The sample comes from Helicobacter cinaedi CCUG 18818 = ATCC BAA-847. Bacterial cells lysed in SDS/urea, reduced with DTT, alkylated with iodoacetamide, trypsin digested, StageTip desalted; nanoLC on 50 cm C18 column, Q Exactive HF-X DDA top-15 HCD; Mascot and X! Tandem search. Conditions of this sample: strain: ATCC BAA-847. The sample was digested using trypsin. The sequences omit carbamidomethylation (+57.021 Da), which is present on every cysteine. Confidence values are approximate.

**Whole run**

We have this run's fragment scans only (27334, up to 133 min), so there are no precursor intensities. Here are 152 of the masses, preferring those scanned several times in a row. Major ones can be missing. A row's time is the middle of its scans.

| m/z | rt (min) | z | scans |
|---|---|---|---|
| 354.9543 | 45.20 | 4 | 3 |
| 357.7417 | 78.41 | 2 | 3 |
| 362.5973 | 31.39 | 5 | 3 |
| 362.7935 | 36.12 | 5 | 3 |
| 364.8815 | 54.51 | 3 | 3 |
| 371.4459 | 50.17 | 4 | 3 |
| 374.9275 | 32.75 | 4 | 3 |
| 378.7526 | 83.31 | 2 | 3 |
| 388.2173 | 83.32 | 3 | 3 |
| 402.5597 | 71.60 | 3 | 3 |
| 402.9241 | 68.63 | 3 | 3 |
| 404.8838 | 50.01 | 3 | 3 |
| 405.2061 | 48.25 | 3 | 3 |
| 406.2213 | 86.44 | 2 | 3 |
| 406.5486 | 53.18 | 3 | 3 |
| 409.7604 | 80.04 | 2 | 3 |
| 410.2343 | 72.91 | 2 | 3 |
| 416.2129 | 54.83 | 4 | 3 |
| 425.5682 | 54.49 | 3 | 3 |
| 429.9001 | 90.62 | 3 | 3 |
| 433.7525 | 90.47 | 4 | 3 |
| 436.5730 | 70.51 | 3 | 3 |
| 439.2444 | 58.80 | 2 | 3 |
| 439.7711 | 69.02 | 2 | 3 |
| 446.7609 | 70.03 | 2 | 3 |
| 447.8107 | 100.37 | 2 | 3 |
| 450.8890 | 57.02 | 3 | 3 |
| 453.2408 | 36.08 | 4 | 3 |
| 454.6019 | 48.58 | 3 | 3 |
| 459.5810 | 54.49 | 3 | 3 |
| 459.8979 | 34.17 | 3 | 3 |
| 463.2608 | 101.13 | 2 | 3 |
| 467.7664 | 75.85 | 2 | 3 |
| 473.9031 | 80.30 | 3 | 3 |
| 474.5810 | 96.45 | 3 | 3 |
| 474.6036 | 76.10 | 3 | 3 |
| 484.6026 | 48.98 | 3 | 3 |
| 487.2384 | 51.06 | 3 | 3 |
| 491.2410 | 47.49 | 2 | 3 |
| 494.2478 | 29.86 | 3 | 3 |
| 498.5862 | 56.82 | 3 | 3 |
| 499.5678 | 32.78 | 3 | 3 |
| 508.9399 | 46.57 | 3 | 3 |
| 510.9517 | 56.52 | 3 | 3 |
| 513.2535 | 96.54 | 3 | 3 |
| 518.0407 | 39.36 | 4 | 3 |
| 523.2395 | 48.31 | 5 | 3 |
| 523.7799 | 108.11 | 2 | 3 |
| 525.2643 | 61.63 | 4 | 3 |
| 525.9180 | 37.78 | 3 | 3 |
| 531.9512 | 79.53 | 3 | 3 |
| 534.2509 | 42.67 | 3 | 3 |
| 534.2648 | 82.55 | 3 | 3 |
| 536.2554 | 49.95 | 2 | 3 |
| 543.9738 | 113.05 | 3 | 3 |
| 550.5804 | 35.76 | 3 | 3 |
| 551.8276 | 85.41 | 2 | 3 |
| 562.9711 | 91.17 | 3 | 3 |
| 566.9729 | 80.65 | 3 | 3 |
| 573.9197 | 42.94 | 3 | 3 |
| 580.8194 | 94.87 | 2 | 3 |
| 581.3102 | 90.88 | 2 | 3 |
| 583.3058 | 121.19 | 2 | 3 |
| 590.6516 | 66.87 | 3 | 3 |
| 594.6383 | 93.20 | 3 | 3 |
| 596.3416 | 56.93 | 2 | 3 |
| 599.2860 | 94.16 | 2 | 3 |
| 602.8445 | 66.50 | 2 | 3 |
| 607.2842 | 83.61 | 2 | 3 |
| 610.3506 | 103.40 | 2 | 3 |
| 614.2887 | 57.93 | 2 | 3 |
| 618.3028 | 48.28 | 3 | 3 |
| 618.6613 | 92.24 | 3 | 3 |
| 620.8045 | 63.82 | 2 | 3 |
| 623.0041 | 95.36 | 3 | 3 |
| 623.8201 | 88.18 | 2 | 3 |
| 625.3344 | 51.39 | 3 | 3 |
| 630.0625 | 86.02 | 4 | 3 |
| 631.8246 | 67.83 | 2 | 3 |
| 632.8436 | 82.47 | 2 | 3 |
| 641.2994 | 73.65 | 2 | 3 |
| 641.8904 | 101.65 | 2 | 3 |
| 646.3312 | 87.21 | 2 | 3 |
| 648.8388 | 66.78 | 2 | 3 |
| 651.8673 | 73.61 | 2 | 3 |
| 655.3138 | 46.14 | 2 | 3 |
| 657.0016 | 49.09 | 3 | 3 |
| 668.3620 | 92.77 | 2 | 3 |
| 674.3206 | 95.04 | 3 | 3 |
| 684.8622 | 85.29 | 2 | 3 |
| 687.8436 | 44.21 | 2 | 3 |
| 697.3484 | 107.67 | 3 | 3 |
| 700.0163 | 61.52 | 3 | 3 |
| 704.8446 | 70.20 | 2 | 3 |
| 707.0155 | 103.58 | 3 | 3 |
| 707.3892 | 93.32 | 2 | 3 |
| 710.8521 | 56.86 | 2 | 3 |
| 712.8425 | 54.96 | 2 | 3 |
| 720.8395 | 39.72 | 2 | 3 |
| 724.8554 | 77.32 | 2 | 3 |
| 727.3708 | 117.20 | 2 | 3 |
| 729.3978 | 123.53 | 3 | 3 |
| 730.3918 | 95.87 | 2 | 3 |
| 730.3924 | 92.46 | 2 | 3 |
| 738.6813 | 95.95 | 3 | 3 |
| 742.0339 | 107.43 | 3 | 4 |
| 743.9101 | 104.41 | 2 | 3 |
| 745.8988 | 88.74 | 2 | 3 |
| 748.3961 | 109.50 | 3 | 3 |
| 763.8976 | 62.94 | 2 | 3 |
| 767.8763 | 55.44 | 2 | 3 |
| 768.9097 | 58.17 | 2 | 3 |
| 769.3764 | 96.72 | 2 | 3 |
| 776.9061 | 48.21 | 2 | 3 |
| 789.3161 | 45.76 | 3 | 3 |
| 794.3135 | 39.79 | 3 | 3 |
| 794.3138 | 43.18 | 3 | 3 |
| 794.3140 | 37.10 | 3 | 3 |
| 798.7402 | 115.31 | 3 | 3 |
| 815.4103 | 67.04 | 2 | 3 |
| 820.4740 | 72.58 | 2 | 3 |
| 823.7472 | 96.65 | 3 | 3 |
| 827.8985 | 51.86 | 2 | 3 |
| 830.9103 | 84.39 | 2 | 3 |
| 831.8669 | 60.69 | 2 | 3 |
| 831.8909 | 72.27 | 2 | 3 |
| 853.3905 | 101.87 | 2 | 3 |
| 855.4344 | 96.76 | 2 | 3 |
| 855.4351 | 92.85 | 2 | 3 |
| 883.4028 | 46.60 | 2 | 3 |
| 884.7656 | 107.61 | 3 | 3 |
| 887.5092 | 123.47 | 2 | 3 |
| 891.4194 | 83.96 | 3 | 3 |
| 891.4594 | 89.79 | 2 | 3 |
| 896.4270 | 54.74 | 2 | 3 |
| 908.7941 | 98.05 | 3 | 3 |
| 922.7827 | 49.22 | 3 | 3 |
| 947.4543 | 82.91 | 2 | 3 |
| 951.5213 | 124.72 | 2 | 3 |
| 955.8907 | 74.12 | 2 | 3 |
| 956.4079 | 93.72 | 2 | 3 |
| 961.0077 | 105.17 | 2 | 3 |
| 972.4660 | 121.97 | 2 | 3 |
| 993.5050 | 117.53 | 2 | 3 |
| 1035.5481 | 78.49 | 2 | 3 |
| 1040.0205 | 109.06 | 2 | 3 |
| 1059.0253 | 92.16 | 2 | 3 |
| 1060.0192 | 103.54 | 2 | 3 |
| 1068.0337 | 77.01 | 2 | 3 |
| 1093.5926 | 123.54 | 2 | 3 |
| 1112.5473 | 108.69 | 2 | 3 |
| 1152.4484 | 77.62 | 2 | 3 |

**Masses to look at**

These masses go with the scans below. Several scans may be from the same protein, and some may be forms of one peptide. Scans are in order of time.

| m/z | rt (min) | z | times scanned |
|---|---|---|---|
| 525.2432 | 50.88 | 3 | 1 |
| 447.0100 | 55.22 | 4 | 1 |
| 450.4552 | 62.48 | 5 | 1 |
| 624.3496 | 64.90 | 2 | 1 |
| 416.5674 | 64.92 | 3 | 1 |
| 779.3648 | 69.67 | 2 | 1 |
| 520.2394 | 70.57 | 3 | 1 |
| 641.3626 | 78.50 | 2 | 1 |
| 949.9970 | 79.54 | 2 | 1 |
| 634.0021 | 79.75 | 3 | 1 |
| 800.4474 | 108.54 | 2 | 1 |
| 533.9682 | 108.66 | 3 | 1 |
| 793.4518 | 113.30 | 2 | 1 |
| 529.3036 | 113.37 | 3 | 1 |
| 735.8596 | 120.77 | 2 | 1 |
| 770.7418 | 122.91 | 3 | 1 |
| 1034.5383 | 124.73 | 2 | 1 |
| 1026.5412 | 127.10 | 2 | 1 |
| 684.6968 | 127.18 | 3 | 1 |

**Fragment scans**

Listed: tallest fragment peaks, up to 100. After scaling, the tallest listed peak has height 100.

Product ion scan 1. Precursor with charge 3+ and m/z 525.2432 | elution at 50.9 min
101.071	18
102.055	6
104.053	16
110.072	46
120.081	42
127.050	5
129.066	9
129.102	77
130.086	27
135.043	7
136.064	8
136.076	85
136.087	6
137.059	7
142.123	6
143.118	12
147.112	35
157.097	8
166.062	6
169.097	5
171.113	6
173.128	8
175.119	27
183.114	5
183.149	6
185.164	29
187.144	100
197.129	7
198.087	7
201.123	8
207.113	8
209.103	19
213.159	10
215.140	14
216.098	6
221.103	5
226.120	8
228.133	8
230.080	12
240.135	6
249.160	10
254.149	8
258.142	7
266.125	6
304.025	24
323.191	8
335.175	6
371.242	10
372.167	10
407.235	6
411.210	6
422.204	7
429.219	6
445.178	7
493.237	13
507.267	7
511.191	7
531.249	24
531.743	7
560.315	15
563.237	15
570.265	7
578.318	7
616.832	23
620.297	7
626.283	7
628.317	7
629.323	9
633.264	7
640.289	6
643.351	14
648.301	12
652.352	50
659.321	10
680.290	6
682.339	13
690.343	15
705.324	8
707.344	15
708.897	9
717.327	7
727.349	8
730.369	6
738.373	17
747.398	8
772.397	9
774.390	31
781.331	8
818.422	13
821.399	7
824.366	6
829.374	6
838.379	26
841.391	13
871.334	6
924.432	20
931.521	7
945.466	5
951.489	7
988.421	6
Annotated peaks: y1 = 147.112, y3 = 335.175, y4 = 422.204, y5 = 493.237, y7 = 727.349, y8 = 841.391, y9 = 988.421, y10^2 = 563.237, y12^2 = 680.290, b2 = 215.140, y1-18 = 129.102, y1-17 = 130.086, y8-17 = 824.366, b2-18 = 197.129, b7-18 = 829.374, a2 = 187.144, int(ASG-18) = 198.087, int(ASG) = 216.098, int(YAH) = 372.167, immonium M = 104.053, immonium H = 110.072, immonium F = 120.081, immonium Y = 136.076
Hits:
* TLYAHM(+15.99)NSFASGMK (0.99)

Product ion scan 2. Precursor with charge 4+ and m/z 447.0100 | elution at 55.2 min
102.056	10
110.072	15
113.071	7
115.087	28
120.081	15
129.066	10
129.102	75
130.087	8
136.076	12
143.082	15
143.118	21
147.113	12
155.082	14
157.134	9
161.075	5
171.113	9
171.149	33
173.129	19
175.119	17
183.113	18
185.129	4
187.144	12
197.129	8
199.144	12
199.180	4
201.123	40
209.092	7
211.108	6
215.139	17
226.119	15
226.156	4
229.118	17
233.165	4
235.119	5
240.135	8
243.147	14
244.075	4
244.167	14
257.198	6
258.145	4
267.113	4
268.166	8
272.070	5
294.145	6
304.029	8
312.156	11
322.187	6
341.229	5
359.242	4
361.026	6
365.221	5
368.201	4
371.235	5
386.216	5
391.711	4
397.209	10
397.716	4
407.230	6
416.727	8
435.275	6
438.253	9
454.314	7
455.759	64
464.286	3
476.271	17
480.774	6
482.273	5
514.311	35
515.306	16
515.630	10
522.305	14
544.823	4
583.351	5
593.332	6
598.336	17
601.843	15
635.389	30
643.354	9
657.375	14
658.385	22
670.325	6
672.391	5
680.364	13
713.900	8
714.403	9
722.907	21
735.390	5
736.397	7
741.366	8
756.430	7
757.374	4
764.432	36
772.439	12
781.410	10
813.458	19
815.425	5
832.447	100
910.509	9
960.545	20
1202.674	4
Annotated peaks: y1 = 175.119, y2 = 322.187, y3 = 435.275, y4 = 598.336, y5 = 735.390, y5^2 = 368.201, y6 = 832.447, y6^2 = 416.727, y7 = 960.545, y7^2 = 480.774, y8^2 = 544.823, y9 = 1202.674, y9^2 = 601.843, y10^2 = 658.385, y11^2 = 722.907, y11^3 = 482.273, y12^2 = 772.439, b2 = 143.082, b6 = 583.351, y6-17 = 815.425, y9-17^2 = 593.332, y11-18^2 = 713.900, y13-17^2 = 813.458, b7-17 = 680.364, a2 = 115.087, immonium E = 102.056, immonium H = 110.072, immonium F = 120.081, immonium Y = 136.076, y11-18^2+i = 714.403
Hits:
* AAVVEINKKPHYIFR (0.99)

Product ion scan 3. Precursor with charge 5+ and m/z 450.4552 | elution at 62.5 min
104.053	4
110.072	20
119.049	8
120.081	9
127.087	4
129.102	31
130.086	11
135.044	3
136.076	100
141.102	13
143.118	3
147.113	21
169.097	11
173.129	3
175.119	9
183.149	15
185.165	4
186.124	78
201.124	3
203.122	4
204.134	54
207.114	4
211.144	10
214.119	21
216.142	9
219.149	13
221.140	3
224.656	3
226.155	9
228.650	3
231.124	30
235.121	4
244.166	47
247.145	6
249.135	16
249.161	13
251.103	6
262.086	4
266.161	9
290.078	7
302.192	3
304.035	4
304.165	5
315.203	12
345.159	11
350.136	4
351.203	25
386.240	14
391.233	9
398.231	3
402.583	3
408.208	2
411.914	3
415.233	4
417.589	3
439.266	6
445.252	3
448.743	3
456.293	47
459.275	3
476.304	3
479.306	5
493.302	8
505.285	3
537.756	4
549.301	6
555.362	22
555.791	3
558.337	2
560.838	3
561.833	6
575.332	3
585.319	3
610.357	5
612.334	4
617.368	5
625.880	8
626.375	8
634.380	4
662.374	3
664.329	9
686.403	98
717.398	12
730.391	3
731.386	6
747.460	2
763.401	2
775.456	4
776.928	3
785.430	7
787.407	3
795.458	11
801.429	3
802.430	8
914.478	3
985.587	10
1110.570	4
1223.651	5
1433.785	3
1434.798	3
Annotated peaks: y1 = 147.113, y2 = 244.166, y3 = 315.203, y4 = 386.240, y5 = 549.301, y6 = 664.329, y7 = 763.401, y14^2 = 801.429, b2 = 266.161, b4 = 476.304, b6^3 = 216.142, b7 = 747.460, b11^2 = 625.880, b11^3 = 417.589, y1-18 = 129.102, y1-17 = 130.086, y2-18 = 226.155, b2-17 = 249.135, b4-17 = 459.275, b11-17^2 = 617.368, int(DYA) = 350.136, immonium H = 110.072, immonium Y = 136.076
Hits:
* KHPILGTIRPHYAVDYAAPK via the M+1 peak (0.99)

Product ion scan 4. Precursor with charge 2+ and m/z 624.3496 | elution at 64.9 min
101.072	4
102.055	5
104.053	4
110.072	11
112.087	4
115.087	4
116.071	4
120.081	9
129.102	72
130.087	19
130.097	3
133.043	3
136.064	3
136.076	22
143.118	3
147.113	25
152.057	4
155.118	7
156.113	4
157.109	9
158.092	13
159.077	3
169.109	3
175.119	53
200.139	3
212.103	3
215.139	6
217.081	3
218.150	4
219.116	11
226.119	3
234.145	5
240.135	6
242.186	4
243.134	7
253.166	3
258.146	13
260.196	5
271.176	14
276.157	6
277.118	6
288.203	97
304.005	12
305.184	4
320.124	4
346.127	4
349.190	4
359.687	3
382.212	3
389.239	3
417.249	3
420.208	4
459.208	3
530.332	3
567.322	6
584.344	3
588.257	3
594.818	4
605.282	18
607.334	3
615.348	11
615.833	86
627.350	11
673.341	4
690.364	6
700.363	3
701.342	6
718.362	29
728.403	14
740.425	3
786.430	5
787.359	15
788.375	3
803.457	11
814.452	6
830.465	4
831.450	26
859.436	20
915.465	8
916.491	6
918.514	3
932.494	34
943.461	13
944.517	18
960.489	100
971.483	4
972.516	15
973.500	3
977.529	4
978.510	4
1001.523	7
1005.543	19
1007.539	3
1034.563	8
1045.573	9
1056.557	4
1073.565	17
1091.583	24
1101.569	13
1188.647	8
Annotated peaks: y1 = 175.119, y2 = 288.203, y3 = 417.249, y4 = 530.332, y8 = 977.529, y9 = 1034.563, y10 = 1091.583, b6 = 605.282, b7 = 718.362, b7^2 = 359.687, b8 = 831.450, b9 = 960.489, b10 = 1073.565, y1-18 = 157.109, y1-17 = 158.092, y2-17 = 271.176, y6-17 = 740.425, b6-17 = 588.257, b7-18 = 700.363, b7-17 = 701.342, b9-17 = 943.461, b10-17 = 1056.557, a7 = 690.364, a8 = 803.457, a9 = 932.494, a10 = 1045.573, precursor-18^2 = 615.348, precursor-17^2 = 615.833, int(IE-28) = 215.139, int(IE) = 243.134, immonium E = 102.055, immonium R-17 = 112.087, immonium Y = 136.076
Hits:
* RGGYGNLIEIR (0.99)

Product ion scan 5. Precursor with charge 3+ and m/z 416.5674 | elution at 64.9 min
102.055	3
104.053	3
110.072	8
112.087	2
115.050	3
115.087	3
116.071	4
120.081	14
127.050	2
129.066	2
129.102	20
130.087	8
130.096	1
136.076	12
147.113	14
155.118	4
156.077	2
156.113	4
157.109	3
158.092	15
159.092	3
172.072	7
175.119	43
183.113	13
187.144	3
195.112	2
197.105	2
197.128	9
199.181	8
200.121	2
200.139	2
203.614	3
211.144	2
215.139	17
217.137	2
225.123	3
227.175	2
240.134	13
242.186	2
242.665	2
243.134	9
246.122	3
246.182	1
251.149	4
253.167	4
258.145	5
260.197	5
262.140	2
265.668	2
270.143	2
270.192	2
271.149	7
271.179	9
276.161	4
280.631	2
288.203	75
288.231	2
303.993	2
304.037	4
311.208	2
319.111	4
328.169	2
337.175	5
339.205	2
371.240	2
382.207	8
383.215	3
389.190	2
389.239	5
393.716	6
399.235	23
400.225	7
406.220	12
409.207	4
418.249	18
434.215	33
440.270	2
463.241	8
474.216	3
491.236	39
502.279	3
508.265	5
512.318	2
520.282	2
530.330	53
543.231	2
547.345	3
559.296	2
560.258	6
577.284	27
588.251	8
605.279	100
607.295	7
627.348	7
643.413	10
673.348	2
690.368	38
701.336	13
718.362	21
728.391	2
The same neutral mass as scan 4, at another charge and at about the same time. Shared peaks include scan 4's b6, b7, y1, y2 and y4.
Annotated peaks: y1 = 175.119, y2 = 288.203, y4 = 530.330, y4^2 = 265.668, y5 = 643.413, b3 = 271.149, b4 = 434.215, b5 = 491.236, b5^2 = 246.122, b6 = 605.279, b7 = 718.362, y1-18 = 157.109, y1-17 = 158.092, y2-18 = 270.192, y2-17 = 271.179, y3-18 = 399.235, y3-18^2 = 200.121, y4-18 = 512.318, b2-17 = 197.105, b6-17 = 588.251, b7-17 = 701.336, a4 = 406.220, a5 = 463.241, a6 = 577.284, a7 = 690.368, int(GG) = 115.050, int(GN) = 172.072, int(LI-28) = 199.181, int(IE-28) = 215.139, int(IE-18) = 225.123, int(LI) = 227.175, int(IE) = 243.134, immonium E = 102.055, immonium R-17 = 112.087, immonium Y = 136.076
Hits:
* RGGYGNLIEIR (0.99)

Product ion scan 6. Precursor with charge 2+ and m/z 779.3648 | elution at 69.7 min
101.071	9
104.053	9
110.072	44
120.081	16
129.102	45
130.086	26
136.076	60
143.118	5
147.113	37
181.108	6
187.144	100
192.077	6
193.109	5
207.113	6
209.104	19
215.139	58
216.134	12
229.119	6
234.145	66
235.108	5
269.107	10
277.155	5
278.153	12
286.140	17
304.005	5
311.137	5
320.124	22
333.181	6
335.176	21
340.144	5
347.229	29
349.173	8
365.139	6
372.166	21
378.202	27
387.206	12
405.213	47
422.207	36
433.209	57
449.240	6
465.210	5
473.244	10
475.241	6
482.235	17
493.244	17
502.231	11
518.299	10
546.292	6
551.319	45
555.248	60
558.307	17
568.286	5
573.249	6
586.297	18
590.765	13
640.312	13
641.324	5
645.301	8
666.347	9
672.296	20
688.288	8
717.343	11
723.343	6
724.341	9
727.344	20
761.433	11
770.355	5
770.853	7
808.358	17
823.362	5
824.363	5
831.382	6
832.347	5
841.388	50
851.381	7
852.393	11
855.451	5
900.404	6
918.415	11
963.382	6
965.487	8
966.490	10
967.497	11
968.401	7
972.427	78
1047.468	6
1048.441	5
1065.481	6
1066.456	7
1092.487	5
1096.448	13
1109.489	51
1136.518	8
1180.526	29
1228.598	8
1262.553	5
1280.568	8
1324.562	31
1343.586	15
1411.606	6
Relative to scan 1, the neutral mass is about 15.99 Da lighter. The peaks in common include that scan's b2, y1, y3, y4, y5, y7 and y8. Shifted by that mass, divided by the ion's charge: that scan's y9 to 972.427, y10^2 to 555.248, y12^2 to 672.296.
Annotated peaks: y1 = 147.113, y2 = 278.153, y3 = 335.176, y4 = 422.207, y5 = 493.244, y6 = 640.312, y7 = 727.344, y8 = 841.388, y9 = 972.427, y10 = 1109.489, y10^2 = 555.248, y11 = 1180.526, y11^2 = 590.765, y12 = 1343.586, y12^2 = 672.296, b2 = 215.139, b3 = 378.202, b4 = 449.240, b5 = 586.297, b6 = 717.343, b7 = 831.382, b8 = 918.415, b9 = 1065.481, b10 = 1136.518, b12 = 1280.568, b13 = 1411.606, y1-18 = 129.102, y1-17 = 130.086, y8-17 = 824.363, b5-18 = 568.286, b8-18 = 900.404, b9-18 = 1047.468, b12-18 = 1262.553, a2 = 187.144, a5 = 558.307, precursor-18^2 = 770.355, precursor-17^2 = 770.853, int(AH-28) = 181.108, int(YA-28) = 207.113, int(AH) = 209.104, int(YA) = 235.108, int(HM) = 269.107, int(LY) = 277.155, int(AHM) = 340.144, int(YAH) = 372.166, immonium M = 104.053, immonium H = 110.072, immonium F = 120.081, immonium Y = 136.076
Hits:
* TLYAHMNSFASGMK (0.99)

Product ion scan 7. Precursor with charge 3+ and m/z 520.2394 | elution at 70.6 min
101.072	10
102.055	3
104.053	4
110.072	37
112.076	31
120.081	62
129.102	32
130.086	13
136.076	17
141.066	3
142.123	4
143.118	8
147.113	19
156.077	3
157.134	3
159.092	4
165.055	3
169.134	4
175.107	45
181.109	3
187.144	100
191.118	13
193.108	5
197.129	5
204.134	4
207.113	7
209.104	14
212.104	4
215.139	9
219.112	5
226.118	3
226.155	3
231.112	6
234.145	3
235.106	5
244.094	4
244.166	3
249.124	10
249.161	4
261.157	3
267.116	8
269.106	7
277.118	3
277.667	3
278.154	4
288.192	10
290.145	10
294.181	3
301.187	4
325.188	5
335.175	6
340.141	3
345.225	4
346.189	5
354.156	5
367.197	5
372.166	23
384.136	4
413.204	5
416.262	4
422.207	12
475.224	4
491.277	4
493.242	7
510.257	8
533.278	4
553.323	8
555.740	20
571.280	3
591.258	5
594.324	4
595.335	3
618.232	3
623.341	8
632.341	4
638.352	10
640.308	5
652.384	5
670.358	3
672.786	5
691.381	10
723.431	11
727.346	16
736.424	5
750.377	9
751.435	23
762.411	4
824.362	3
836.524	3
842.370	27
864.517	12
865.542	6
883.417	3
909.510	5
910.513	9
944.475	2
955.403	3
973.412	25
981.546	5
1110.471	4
Against scan 6, the neutral mass is about 0.98 Da heavier. Shared peaks include that scan's b2, y1, y2, y3, y4, y5, y6 and y7. Shifted by that mass, divided by the ion's charge: scan 6's y8 to 842.370, y9 to 973.412, y10 to 1110.471, y10^2 to 555.740, y11^2 to 591.258.
Annotated peaks: y1 = 147.113, y2 = 278.154, y3 = 335.175, y4 = 422.207, y5 = 493.242, y6 = 640.308, y7 = 727.346, y8 = 842.370, y9 = 973.412, y10 = 1110.471, y10^2 = 555.740, y11^2 = 591.258, y12^2 = 672.786, b2 = 215.139, y1-18 = 129.102, y1-17 = 130.086, y8-18 = 824.362, y9-18 = 955.403, b2-18 = 197.129, a2 = 187.144, int(AH-28) = 181.109, int(FA-28) = 191.118, int(YA-28) = 207.113, int(AH) = 209.104, int(FA) = 219.112, int(YA) = 235.106, int(HM) = 269.106, int(AHM) = 340.141, int(YAH) = 372.166, int(HMN(+0.98)) = 384.136, immonium M = 104.053, immonium H = 110.072, immonium F = 120.081, immonium Y = 136.076
Hits:
* TLYAHMN(+0.98)SFASGMK (0.99)

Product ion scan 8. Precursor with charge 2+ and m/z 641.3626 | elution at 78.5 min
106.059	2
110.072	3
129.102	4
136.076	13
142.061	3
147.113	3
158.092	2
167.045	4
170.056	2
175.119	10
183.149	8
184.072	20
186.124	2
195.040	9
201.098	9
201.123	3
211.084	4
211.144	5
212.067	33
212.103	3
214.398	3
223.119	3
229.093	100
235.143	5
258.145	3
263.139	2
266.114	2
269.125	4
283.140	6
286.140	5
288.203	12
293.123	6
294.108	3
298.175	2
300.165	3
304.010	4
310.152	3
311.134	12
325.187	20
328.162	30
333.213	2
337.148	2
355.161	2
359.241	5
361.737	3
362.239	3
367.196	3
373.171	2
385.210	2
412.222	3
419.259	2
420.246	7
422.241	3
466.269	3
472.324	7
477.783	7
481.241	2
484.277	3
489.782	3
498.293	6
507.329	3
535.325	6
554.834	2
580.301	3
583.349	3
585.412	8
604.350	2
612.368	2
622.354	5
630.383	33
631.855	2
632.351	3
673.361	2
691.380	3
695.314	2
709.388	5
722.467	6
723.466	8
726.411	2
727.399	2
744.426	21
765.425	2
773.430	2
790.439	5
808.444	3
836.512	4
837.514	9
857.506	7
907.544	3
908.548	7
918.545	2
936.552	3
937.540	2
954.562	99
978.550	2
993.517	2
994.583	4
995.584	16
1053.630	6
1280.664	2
Annotated peaks: y1 = 147.113, y3 = 333.213, y4 = 420.246, y6 = 630.383, y7 = 744.426, y8 = 857.506, y9 = 954.562, y9^2 = 477.783, y10 = 1053.630, b2 = 229.093, b3 = 328.162, y1-18 = 129.102, y6-18 = 612.368, y7-18 = 726.411, y7-17 = 727.399, y9-18 = 936.552, y9-17 = 937.540, b2-18 = 211.084, b2-17 = 212.067, b3-18 = 310.152, b3-17 = 311.134, a2 = 201.098, a3 = 300.165, precursor-18^2 = 632.351, int(PI-28) = 183.149, int(LS) = 201.123, int(PI) = 211.144, int(NP) = 212.103, int(PLS) = 298.175, int(PIN) = 325.187, int(PLSS) = 385.210, int(NPLS) = 412.222, int(PINP) = 422.241, int(PLSSV) = 484.277, int(PINPL) = 535.325, int(PINPLS) = 622.354
Hits:
* NNVPINPLSSVK (0.99)

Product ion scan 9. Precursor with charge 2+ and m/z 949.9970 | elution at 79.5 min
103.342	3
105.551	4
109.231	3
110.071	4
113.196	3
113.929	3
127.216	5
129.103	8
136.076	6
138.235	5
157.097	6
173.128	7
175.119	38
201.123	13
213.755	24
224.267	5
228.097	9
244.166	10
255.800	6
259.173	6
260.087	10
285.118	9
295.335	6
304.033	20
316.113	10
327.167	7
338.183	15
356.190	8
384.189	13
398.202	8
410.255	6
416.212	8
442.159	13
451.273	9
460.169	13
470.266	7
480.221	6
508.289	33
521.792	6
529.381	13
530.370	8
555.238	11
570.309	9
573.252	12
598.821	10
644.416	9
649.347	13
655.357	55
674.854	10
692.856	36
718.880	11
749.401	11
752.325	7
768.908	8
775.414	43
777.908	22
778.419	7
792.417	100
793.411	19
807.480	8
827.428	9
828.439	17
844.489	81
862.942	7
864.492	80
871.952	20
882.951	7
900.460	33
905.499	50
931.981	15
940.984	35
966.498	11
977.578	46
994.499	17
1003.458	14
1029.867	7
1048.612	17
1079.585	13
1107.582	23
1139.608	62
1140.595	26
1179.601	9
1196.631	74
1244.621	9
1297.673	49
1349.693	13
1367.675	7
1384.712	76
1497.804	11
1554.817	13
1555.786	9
Annotated peaks: y1 = 175.119, y2 = 338.183, y3 = 451.273, y4 = 508.289, y5 = 655.357, y6 = 792.417, y7 = 905.499, y9 = 1139.608, y9^2 = 570.309, y10 = 1196.631, y10^2 = 598.821, y11 = 1297.673, y11^2 = 649.347, y12 = 1384.712, y12^2 = 692.856, y13 = 1497.804, y13^2 = 749.401, y14 = 1554.817, y14^2 = 777.908, y15^2 = 828.439, y16^2 = 871.952, y17^2 = 900.460, b2 = 157.097, b11 = 994.499, b12 = 1107.582, b13 = 1244.621, b17^2 = 862.942, y10-17 = 1179.601, y12-17 = 1367.675, y14-18^2 = 768.908, b4-18 = 327.167, b5-18 = 384.189, a2 = 129.103, a11 = 966.498, a12 = 1079.585, precursor-18^2 = 940.984, int(LS-28) = 173.128, int(LS) = 201.123, immonium H = 110.071, immonium Y = 136.076
Hits:
* VGSTGLSTGPHLHFGLYR (0.99)

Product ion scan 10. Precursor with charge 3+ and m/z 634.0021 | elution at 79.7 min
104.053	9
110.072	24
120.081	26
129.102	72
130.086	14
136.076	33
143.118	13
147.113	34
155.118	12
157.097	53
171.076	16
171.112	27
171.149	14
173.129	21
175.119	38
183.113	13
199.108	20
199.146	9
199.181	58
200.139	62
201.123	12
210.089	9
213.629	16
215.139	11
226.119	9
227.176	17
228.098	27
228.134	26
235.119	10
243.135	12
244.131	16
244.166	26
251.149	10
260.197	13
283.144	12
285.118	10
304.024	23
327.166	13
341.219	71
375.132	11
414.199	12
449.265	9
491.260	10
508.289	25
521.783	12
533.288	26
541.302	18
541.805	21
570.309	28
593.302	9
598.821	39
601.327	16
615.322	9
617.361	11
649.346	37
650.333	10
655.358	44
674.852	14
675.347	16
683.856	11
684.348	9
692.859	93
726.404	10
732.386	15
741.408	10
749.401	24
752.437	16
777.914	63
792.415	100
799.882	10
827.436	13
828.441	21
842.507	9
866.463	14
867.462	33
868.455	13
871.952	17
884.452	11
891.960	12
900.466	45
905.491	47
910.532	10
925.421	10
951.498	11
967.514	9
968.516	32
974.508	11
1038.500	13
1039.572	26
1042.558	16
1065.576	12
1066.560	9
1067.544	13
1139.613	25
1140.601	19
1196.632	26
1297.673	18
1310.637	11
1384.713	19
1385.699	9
Annotated peaks: y1 = 175.119, y4 = 508.289, y5 = 655.358, y6 = 792.415, y7 = 905.491, y8 = 1042.558, y8^2 = 521.783, y9 = 1139.613, y9^2 = 570.309, y10 = 1196.632, y10^2 = 598.821, y11 = 1297.673, y11^2 = 649.346, y12 = 1384.713, y12^2 = 692.859, y13^2 = 749.401, y14^2 = 777.914, y15^2 = 828.441, y16^2 = 871.952, y17^2 = 900.466, b2 = 157.097, b3 = 244.131, y4-17 = 491.260, y12-18^2 = 683.856, y12-17^2 = 684.348, y17-17^2 = 891.960, b3-18 = 226.119, b4-18 = 327.166, a2 = 129.102, int(GL-28) = 143.118, int(GL) = 171.112, int(LS-28) = 173.129, int(LS-18) = 183.113, int(LS) = 201.123, int(PH) = 235.119, int(HL) = 251.149, immonium H = 110.072, immonium F = 120.081, immonium Y = 136.076
Hits:
* VGSTGLSTGPHLHFGLYR via the M+1 peak (0.99)

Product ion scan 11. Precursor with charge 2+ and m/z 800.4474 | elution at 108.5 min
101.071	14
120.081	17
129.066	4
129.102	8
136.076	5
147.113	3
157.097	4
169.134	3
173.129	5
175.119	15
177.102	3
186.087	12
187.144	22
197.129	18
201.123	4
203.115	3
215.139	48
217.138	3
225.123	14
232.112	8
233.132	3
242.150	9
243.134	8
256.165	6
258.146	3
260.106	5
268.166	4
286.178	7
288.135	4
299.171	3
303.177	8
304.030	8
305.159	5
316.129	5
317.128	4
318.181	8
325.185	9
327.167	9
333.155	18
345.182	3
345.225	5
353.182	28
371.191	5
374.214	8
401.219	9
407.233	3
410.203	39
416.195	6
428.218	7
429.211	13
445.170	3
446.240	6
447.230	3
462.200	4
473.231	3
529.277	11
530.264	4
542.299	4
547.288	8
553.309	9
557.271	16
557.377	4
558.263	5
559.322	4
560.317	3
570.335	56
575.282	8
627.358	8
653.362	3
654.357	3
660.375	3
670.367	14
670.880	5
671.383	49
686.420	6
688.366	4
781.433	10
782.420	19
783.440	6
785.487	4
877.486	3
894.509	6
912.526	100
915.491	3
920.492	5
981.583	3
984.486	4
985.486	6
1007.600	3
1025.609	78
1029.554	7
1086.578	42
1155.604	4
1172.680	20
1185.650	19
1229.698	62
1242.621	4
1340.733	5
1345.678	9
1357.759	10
Annotated peaks: y1 = 175.119, y3 = 303.177, y4 = 374.214, y6 = 570.335, y7 = 671.383, y9 = 912.526, y10 = 1025.609, y11 = 1172.680, y12 = 1229.698, y13 = 1357.759, b2 = 243.134, b3 = 371.191, b4 = 428.218, b5 = 575.282, b6 = 688.366, y6-17 = 553.309, y7-17 = 654.357, y8-18 = 781.433, y8-17 = 782.420, y9-18 = 894.509, y10-18 = 1007.600, y13-17 = 1340.733, b2-18 = 225.123, b3-18 = 353.182, b4-18 = 410.203, b5-18 = 557.271, b7-18 = 783.440, a2 = 215.139, a5 = 547.288, a6 = 660.375, int(AG) = 129.066, int(PV-28) = 169.134, int(QG) = 186.087, int(PV) = 197.129, int(IQ) = 242.150, int(PVA) = 268.166, int(IQG) = 299.171, int(GFL) = 318.181, int(PVAG) = 325.185, int(QTP) = 327.167, int(QGF) = 333.155, int(IQGF) = 446.240, immonium Q = 101.071, immonium F = 120.081
Hits:
* EIQGFLLQTPVAGAR (0.99)

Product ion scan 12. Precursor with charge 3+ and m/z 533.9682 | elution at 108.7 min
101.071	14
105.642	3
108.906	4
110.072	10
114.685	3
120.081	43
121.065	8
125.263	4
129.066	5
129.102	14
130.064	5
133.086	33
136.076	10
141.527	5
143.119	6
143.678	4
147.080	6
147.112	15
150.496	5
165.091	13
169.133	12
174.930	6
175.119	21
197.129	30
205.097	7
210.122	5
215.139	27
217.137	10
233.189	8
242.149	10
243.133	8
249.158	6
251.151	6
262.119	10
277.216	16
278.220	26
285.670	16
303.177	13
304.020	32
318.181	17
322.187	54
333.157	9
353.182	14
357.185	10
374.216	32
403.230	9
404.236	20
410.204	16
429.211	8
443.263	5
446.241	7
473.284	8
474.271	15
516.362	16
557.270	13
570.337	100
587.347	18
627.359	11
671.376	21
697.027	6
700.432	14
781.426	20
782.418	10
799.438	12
Same neutral mass as scan 11, in a different charge state and at about the same time. Recurring here: that scan's b2, y1, y3, y4, y6 and y7.
Annotated peaks: y1 = 175.119, y3 = 303.177, y4 = 374.216, y5 = 473.284, y6 = 570.337, y6^2 = 285.670, y7 = 671.376, y8 = 799.438, b2 = 243.133, y4-17 = 357.185, y8-18 = 781.426, y8-17 = 782.418, b3-18 = 353.182, b4-18 = 410.204, b5-18 = 557.270, a2 = 215.139, int(AG) = 129.066, int(PV-28) = 169.133, int(PV) = 197.129, int(GF) = 205.097, int(IQ) = 242.149, int(GFL) = 318.181, int(QGF) = 333.157, int(IQGF) = 446.241, immonium Q = 101.071, immonium F = 120.081
Hits:
* EIQGFLLQTPVAGAR (0.99)

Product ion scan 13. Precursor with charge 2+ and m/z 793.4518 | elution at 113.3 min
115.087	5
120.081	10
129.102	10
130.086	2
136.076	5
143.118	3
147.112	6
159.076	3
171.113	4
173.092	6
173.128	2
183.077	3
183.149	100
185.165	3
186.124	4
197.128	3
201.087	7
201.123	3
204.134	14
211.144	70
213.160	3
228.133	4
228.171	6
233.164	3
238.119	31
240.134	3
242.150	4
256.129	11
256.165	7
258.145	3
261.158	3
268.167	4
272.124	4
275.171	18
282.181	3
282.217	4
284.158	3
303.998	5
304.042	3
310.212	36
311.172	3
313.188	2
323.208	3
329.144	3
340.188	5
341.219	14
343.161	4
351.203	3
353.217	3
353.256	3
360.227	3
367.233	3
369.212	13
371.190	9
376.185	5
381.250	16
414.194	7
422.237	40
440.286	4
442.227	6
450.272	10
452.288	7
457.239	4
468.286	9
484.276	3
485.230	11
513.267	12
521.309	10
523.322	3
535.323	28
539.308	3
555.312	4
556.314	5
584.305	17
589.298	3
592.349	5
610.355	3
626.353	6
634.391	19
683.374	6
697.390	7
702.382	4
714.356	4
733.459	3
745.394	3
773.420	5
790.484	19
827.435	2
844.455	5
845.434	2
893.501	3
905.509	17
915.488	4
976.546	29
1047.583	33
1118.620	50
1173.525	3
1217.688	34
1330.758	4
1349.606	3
Annotated peaks: y1 = 147.112, y2 = 204.134, y3 = 275.171, y4 = 422.237, y5 = 535.323, y6 = 634.391, y7 = 733.459, y8 = 790.484, y9 = 905.509, y10 = 976.546, y11 = 1047.583, y12 = 1118.620, y13 = 1217.688, b2 = 159.076, b3 = 256.129, b4 = 369.212, b5 = 468.286, b7 = 610.355, y1-18 = 129.102, y1-17 = 130.086, y2-18 = 186.124, y3-17 = 258.145, b3-18 = 238.119, b4-18 = 351.203, b5-18 = 450.272, b6-18 = 521.309, b7-18 = 592.349, a3 = 228.133, a4 = 341.219, a5 = 440.286, int(VA-28) = 143.118, int(VA) = 171.113, int(PI-28) = 183.149, int(IV-28) = 185.165, int(PI) = 211.144, int(IV) = 213.160, int(IF-28) = 233.164, int(VAA) = 242.150, int(GVV) = 256.165, int(IF) = 261.158, int(DGV) = 272.124, int(PIV) = 310.212, int(VAAA) = 313.188, int(AAAD) = 329.144, int(ADGV) = 343.161, int(VIF) = 360.227, int(DGVV) = 371.190, int(PIVA) = 381.250, int(PIVAA) = 452.288, int(PIVAAA) = 523.322, immonium F = 120.081
Hits:
* GTPIVAAADGVVIFAGK (0.99)

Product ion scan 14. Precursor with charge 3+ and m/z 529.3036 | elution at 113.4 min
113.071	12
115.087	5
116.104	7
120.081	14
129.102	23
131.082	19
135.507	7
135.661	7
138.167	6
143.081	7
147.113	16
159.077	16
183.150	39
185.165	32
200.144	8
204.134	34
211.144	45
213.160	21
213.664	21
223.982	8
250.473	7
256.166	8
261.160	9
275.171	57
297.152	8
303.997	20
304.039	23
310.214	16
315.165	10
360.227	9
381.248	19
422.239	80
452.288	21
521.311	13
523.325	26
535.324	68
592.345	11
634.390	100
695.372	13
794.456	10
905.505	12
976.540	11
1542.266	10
Same neutral mass as scan 13, in a different charge state and at about the same time. Recurring here: that scan's y1, y2, y3, y4, y5, y6, y9 and y10.
Annotated peaks: y1 = 147.113, y2 = 204.134, y3 = 275.171, y4 = 422.239, y5 = 535.324, y6 = 634.390, y9 = 905.505, y10 = 976.540, b2 = 159.077, y1-18 = 129.102, b6-18 = 521.311, b7-18 = 592.345, a2 = 131.082, int(AA-28) = 115.087, int(AA) = 143.081, int(PI-28) = 183.150, int(IV-28) = 185.165, int(PI) = 211.144, int(IV) = 213.160, int(GVV) = 256.166, int(IF) = 261.160, int(PIV) = 310.214, int(VIF) = 360.227, int(PIVA) = 381.248, int(PIVAA) = 452.288, int(PIVAAA) = 523.325, immonium F = 120.081
Hits:
* GTPIVAAADGVVIFAGK (0.99)

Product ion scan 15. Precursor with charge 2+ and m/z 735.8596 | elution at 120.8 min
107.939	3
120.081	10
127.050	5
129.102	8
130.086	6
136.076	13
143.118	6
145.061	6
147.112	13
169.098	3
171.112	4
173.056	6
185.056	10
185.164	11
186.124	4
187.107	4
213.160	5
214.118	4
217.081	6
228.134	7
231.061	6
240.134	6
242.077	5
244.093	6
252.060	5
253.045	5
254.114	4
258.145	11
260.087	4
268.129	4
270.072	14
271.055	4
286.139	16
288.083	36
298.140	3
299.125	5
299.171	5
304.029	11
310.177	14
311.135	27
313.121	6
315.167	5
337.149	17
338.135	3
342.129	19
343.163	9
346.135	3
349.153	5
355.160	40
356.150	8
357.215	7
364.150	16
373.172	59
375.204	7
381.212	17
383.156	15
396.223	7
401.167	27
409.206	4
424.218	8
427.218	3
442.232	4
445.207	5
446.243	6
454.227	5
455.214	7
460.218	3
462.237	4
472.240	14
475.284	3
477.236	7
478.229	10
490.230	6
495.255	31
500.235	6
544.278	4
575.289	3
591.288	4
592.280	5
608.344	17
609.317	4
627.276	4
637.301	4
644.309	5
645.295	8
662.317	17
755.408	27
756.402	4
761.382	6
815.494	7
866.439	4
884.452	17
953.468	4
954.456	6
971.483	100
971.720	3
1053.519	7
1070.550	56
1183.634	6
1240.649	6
Annotated peaks: y1 = 147.112, y2 = 310.177, y3 = 381.212, y4 = 495.255, y5 = 608.344, y6 = 755.408, y7 = 884.452, y8 = 971.483, y9 = 1070.550, y10 = 1183.634, y11 = 1240.649, b2 = 231.061, b3 = 288.083, b4 = 401.167, b5 = 500.235, y1-18 = 129.102, y1-17 = 130.086, y4-17 = 478.229, y7-18 = 866.439, y8-18 = 953.468, y8-17 = 954.456, y8-18^2 = 477.236, y9-17 = 1053.519, b3-18 = 270.072, b3-17 = 271.055, b4-18 = 383.156, a3 = 260.087, a4 = 373.172, a5 = 472.240, int(GL-28) = 143.118, int(N(+0.98)G-28) = 145.061, int(VS-18) = 169.098, int(GL) = 171.112, int(N(+0.98)G) = 173.056, int(LV-28) = 185.164, int(VS) = 187.107, int(LV) = 213.160, int(SE) = 217.081, int(LN) = 228.134, int(N(+0.98)GL) = 286.139, int(LNA) = 299.171, int(NAY) = 349.153, int(GLVS) = 357.215, int(SEF) = 364.150, int(FLN) = 375.204, int(FLNA) = 446.243, int(LNAY) = 462.237, immonium F = 120.081, immonium Y = 136.076
Hits:
* DN(+0.98)GLVSEFLNAYK (0.95)

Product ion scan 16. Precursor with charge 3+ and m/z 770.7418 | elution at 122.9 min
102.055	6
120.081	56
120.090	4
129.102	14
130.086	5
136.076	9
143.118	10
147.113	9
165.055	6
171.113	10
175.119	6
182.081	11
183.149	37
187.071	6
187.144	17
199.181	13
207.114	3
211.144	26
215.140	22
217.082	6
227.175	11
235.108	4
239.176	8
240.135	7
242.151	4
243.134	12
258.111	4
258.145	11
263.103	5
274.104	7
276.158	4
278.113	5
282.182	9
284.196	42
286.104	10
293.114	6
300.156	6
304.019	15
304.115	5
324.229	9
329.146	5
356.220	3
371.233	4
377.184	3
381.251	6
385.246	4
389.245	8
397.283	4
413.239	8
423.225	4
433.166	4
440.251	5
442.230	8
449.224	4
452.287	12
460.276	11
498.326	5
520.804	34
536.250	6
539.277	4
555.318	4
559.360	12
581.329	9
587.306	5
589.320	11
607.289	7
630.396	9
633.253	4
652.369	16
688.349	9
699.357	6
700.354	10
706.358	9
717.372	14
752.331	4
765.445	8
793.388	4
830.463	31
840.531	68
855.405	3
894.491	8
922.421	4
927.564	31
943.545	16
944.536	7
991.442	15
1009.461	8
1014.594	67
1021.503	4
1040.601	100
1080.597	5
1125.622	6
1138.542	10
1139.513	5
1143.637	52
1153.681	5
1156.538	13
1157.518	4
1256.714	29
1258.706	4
Annotated peaks: y1 = 147.113, y2 = 276.158, y3 = 389.245, y4 = 460.276, y5 = 589.320, y6 = 717.372, y7 = 830.463, y8 = 943.545, y9 = 1040.601, y9^2 = 520.804, y10 = 1153.681, b2 = 258.145, b4 = 536.250, b5 = 607.289, b6 = 706.358, b7 = 793.388, b8 = 922.421, b9 = 1009.461, b10 = 1156.538, y1-18 = 129.102, y1-17 = 130.086, y3-18 = 371.233, y6-18 = 699.357, y6-17 = 700.354, b2-18 = 240.135, b6-18 = 688.349, b9-18 = 991.442, b10-18 = 1138.542, b10-17 = 1139.513, a1 = 102.055, int(SES-18) = 286.104, int(SES) = 304.115, int(IPL) = 324.229, int(QEA) = 329.146, int(LQEA) = 442.230, int(FMAV) = 449.224, int(PLLQ) = 452.287, int(PLLQE) = 581.329, int(PLLQEA) = 652.369, immonium F = 120.081
Hits:
* EKFMAVSESFIPLLQEALEK via the M+1 peak (0.99)

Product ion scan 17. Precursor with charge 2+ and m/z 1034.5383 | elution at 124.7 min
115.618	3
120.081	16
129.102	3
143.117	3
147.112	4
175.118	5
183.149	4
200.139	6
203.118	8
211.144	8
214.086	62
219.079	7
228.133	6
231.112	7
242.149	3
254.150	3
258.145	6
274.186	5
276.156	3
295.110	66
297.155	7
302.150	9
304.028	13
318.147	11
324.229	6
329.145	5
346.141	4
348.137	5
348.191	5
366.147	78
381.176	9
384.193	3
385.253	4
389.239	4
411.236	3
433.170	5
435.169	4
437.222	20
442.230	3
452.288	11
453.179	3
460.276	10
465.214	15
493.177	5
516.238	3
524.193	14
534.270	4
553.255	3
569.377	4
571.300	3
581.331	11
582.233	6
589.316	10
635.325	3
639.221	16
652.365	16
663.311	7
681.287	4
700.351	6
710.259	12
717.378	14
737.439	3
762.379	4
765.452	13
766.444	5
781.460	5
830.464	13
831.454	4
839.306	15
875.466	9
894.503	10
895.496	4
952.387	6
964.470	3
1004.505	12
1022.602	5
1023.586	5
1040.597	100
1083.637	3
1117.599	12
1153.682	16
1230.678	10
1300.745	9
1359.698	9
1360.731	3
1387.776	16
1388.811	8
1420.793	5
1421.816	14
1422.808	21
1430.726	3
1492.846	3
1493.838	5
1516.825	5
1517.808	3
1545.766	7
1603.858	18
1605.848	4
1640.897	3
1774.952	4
Annotated peaks: y1 = 147.112, y2 = 276.156, y3 = 389.239, y4 = 460.276, y5 = 589.316, y6 = 717.378, y7 = 830.464, y9 = 1040.597, y10 = 1153.682, y11 = 1300.745, y12 = 1387.776, y13 = 1516.825, y14 = 1603.858, b2 = 295.110, b3 = 366.147, b4 = 465.214, b6 = 681.287, y1-18 = 129.102, y2-18 = 258.145, y6-17 = 700.351, b2-64 = 231.112, b3-64 = 302.150, b3-18 = 348.137, b9-64 = 964.470, a4 = 437.222, int(IP-28) = 183.149, int(IP) = 211.144, int(M(+15.99)A) = 219.079, int(LQ) = 242.149, int(M(+15.99)AV) = 318.147, int(IPL) = 324.229, int(QEA) = 329.145, int(SFI) = 348.191, int(LQEA) = 442.230, int(PLLQ) = 452.288, int(PLLQE) = 581.331, int(PLLQEA) = 652.365, immonium F = 120.081
Hits:
* FM(+15.99)AVSESFIPLLQEALEK (0.99)

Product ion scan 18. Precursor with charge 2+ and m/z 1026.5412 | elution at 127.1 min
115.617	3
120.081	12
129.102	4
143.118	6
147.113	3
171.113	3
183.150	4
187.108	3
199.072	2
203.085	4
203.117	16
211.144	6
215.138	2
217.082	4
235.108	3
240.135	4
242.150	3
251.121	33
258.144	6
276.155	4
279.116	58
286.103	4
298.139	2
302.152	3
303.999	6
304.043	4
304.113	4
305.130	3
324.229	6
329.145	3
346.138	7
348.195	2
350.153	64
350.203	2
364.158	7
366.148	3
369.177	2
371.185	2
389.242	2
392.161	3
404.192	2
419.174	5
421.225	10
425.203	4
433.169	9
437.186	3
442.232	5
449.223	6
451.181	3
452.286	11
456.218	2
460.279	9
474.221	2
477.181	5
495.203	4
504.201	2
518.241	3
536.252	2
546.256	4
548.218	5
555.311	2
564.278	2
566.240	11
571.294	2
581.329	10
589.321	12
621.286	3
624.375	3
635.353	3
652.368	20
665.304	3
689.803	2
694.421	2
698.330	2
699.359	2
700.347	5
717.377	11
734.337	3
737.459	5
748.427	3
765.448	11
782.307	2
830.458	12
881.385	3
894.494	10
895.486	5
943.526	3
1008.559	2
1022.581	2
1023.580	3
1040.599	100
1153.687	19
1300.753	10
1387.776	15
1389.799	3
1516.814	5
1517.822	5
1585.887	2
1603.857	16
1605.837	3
Against scan 17, the neutral mass is about 15.99 Da lighter. Shared peaks include scan 17's y6, y7, y9, y10, y11, y12, y13 and y14. Moved by the same mass: scan 17's b2 to 279.116, b3 to 350.153, b4 to 449.223, b6 to 665.304.
Annotated peaks: y1 = 147.113, y2 = 276.155, y3 = 389.242, y4 = 460.279, y5 = 589.321, y6 = 717.377, y7 = 830.458, y9 = 1040.599, y10 = 1153.687, y11 = 1300.753, y12 = 1387.776, y13 = 1516.814, y14 = 1603.857, b2 = 279.116, b3 = 350.153, b4 = 449.223, b5 = 536.252, b6 = 665.304, y1-18 = 129.102, y2-18 = 258.144, y6-18 = 699.359, y6-17 = 700.347, y9-18 = 1022.581, y9-17 = 1023.580, b5-18 = 518.241, b8-18 = 881.385, a2 = 251.121, a4 = 421.225, int(AV-28) = 143.118, int(AV) = 171.113, int(IP-28) = 183.150, int(VS) = 187.108, int(SE-18) = 199.072, int(MA) = 203.085, int(IP) = 211.144, int(SE) = 217.082, int(SF) = 235.108, int(LQ) = 242.150, int(SES-18) = 286.103, int(MAV) = 302.152, int(SES) = 304.113, int(IPL) = 324.229, int(QEA) = 329.145, int(LQEA) = 442.232, int(SESF) = 451.181, int(PLLQ) = 452.286, int(PLLQE) = 581.329, int(PLLQEA) = 652.368, immonium F = 120.081, y13+i = 1517.822
Hits:
* FMAVSESFIPLLQEALEK (0.99)

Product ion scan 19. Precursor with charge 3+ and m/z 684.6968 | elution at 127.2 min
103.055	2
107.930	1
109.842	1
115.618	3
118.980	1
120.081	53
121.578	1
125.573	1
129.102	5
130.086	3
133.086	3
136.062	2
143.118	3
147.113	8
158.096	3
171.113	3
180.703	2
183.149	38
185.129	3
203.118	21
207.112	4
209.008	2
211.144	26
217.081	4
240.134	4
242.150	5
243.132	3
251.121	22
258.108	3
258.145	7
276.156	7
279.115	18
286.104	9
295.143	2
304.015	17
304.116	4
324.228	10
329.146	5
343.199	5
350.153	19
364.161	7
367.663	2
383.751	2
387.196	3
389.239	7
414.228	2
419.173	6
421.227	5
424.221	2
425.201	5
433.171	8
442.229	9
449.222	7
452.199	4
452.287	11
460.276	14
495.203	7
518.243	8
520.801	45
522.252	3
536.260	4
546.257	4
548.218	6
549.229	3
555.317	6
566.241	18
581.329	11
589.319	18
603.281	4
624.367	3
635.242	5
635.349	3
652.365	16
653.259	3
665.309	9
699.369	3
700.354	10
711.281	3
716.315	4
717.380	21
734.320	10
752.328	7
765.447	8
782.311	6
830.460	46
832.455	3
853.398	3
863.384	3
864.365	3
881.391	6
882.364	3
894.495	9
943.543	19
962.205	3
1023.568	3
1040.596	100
Same neutral mass as scan 18, in a different charge state and at about the same time. Shared peaks include scan 18's y1, y2, y3, y4, y5, y6, y7 and y9.
Annotated peaks: y1 = 147.113, y2 = 276.156, y3 = 389.239, y4 = 460.276, y5 = 589.319, y6 = 717.380, y7 = 830.460, y8 = 943.543, y9 = 1040.596, y9^2 = 520.801, b2 = 279.115, b3 = 350.153, b4 = 449.222, b5 = 536.260, b7 = 752.328, y1-18 = 129.102, y1-17 = 130.086, y2-18 = 258.145, y6-18 = 699.369, y6-17 = 700.354, y9-17 = 1023.568, b5-18 = 518.243, b7-18 = 734.320, b8-18 = 881.391, a2 = 251.121, a4 = 421.227, int(AV-28) = 143.118, int(AV) = 171.113, int(IP-28) = 183.149, int(AL) = 185.129, int(IP) = 211.144, int(SE) = 217.081, int(LQ) = 242.150, int(LE) = 243.132, int(QE) = 258.108, int(SES-18) = 286.104, int(SES) = 304.116, int(IPL) = 324.228, int(QEA) = 329.146, int(LQEA) = 442.229, int(PLLQ) = 452.287, int(PLLQE) = 581.329, int(PLLQEA) = 652.365, immonium F = 120.081
Hits:
* FMAVSESFIPLLQEALEK (0.99)

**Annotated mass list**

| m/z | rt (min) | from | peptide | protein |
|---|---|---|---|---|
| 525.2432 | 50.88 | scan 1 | TLYAHM(+15.99)NSFASGMK | M23/M37 family peptidase (A0AAI8QHX5) |
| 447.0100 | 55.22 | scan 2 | AAVVEINKKPHYIFR | M23/M37 family peptidase (A0AAI8QHX5) |
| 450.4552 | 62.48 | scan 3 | KHPILGTIRPHYAVDYAAPK via the M+1 peak | M23/M37 family peptidase (A0AAI8QHX5) |
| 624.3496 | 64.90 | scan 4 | RGGYGNLIEIR | M23/M37 family peptidase (A0AAI8QHX5) |
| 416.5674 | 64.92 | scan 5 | RGGYGNLIEIR | M23/M37 family peptidase (A0AAI8QHX5) |
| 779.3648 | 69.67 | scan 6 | TLYAHMNSFASGMK | M23/M37 family peptidase (A0AAI8QHX5) |
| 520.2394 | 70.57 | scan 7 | TLYAHMN(+0.98)SFASGMK | M23/M37 family peptidase (A0AAI8QHX5) |
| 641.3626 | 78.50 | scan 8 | NNVPINPLSSVK | M23/M37 family peptidase (A0AAI8QHX5) |
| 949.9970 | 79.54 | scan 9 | VGSTGLSTGPHLHFGLYR | M23/M37 family peptidase (A0AAI8QHX5) |
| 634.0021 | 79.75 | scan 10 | VGSTGLSTGPHLHFGLYR via the M+1 peak | M23/M37 family peptidase (A0AAI8QHX5) |
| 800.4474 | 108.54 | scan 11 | EIQGFLLQTPVAGAR | M23/M37 family peptidase (A0AAI8QHX5) |
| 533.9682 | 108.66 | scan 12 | EIQGFLLQTPVAGAR | M23/M37 family peptidase (A0AAI8QHX5) |
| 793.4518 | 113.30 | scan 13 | GTPIVAAADGVVIFAGK | M23/M37 family peptidase (A0AAI8QHX5) |
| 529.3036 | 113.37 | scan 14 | GTPIVAAADGVVIFAGK | M23/M37 family peptidase (A0AAI8QHX5) |
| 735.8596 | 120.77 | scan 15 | DN(+0.98)GLVSEFLNAYK | M23/M37 family peptidase (A0AAI8QHX5) |
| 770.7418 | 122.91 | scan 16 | EKFMAVSESFIPLLQEALEK via the M+1 peak | M23/M37 family peptidase (A0AAI8QHX5) |
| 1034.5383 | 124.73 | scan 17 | FM(+15.99)AVSESFIPLLQEALEK | M23/M37 family peptidase (A0AAI8QHX5) |
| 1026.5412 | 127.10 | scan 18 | FMAVSESFIPLLQEALEK | M23/M37 family peptidase (A0AAI8QHX5) |
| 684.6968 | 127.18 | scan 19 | FMAVSESFIPLLQEALEK | M23/M37 family peptidase (A0AAI8QHX5) |

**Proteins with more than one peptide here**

- Scans 1, 2, 3, 4, 5, 6, 7, 8, 9, 10, 11, 12, 13, 14, 15, 16, 17, 18 and 19: 11 peptides of M23/M37 family peptidase (HCBAA847_1975, A0AAI8QHX5). These scans cover residues 132-144, 179-193, 206-220, 230-277, 284-297, 311-340 and 352-371 of its 416 residues.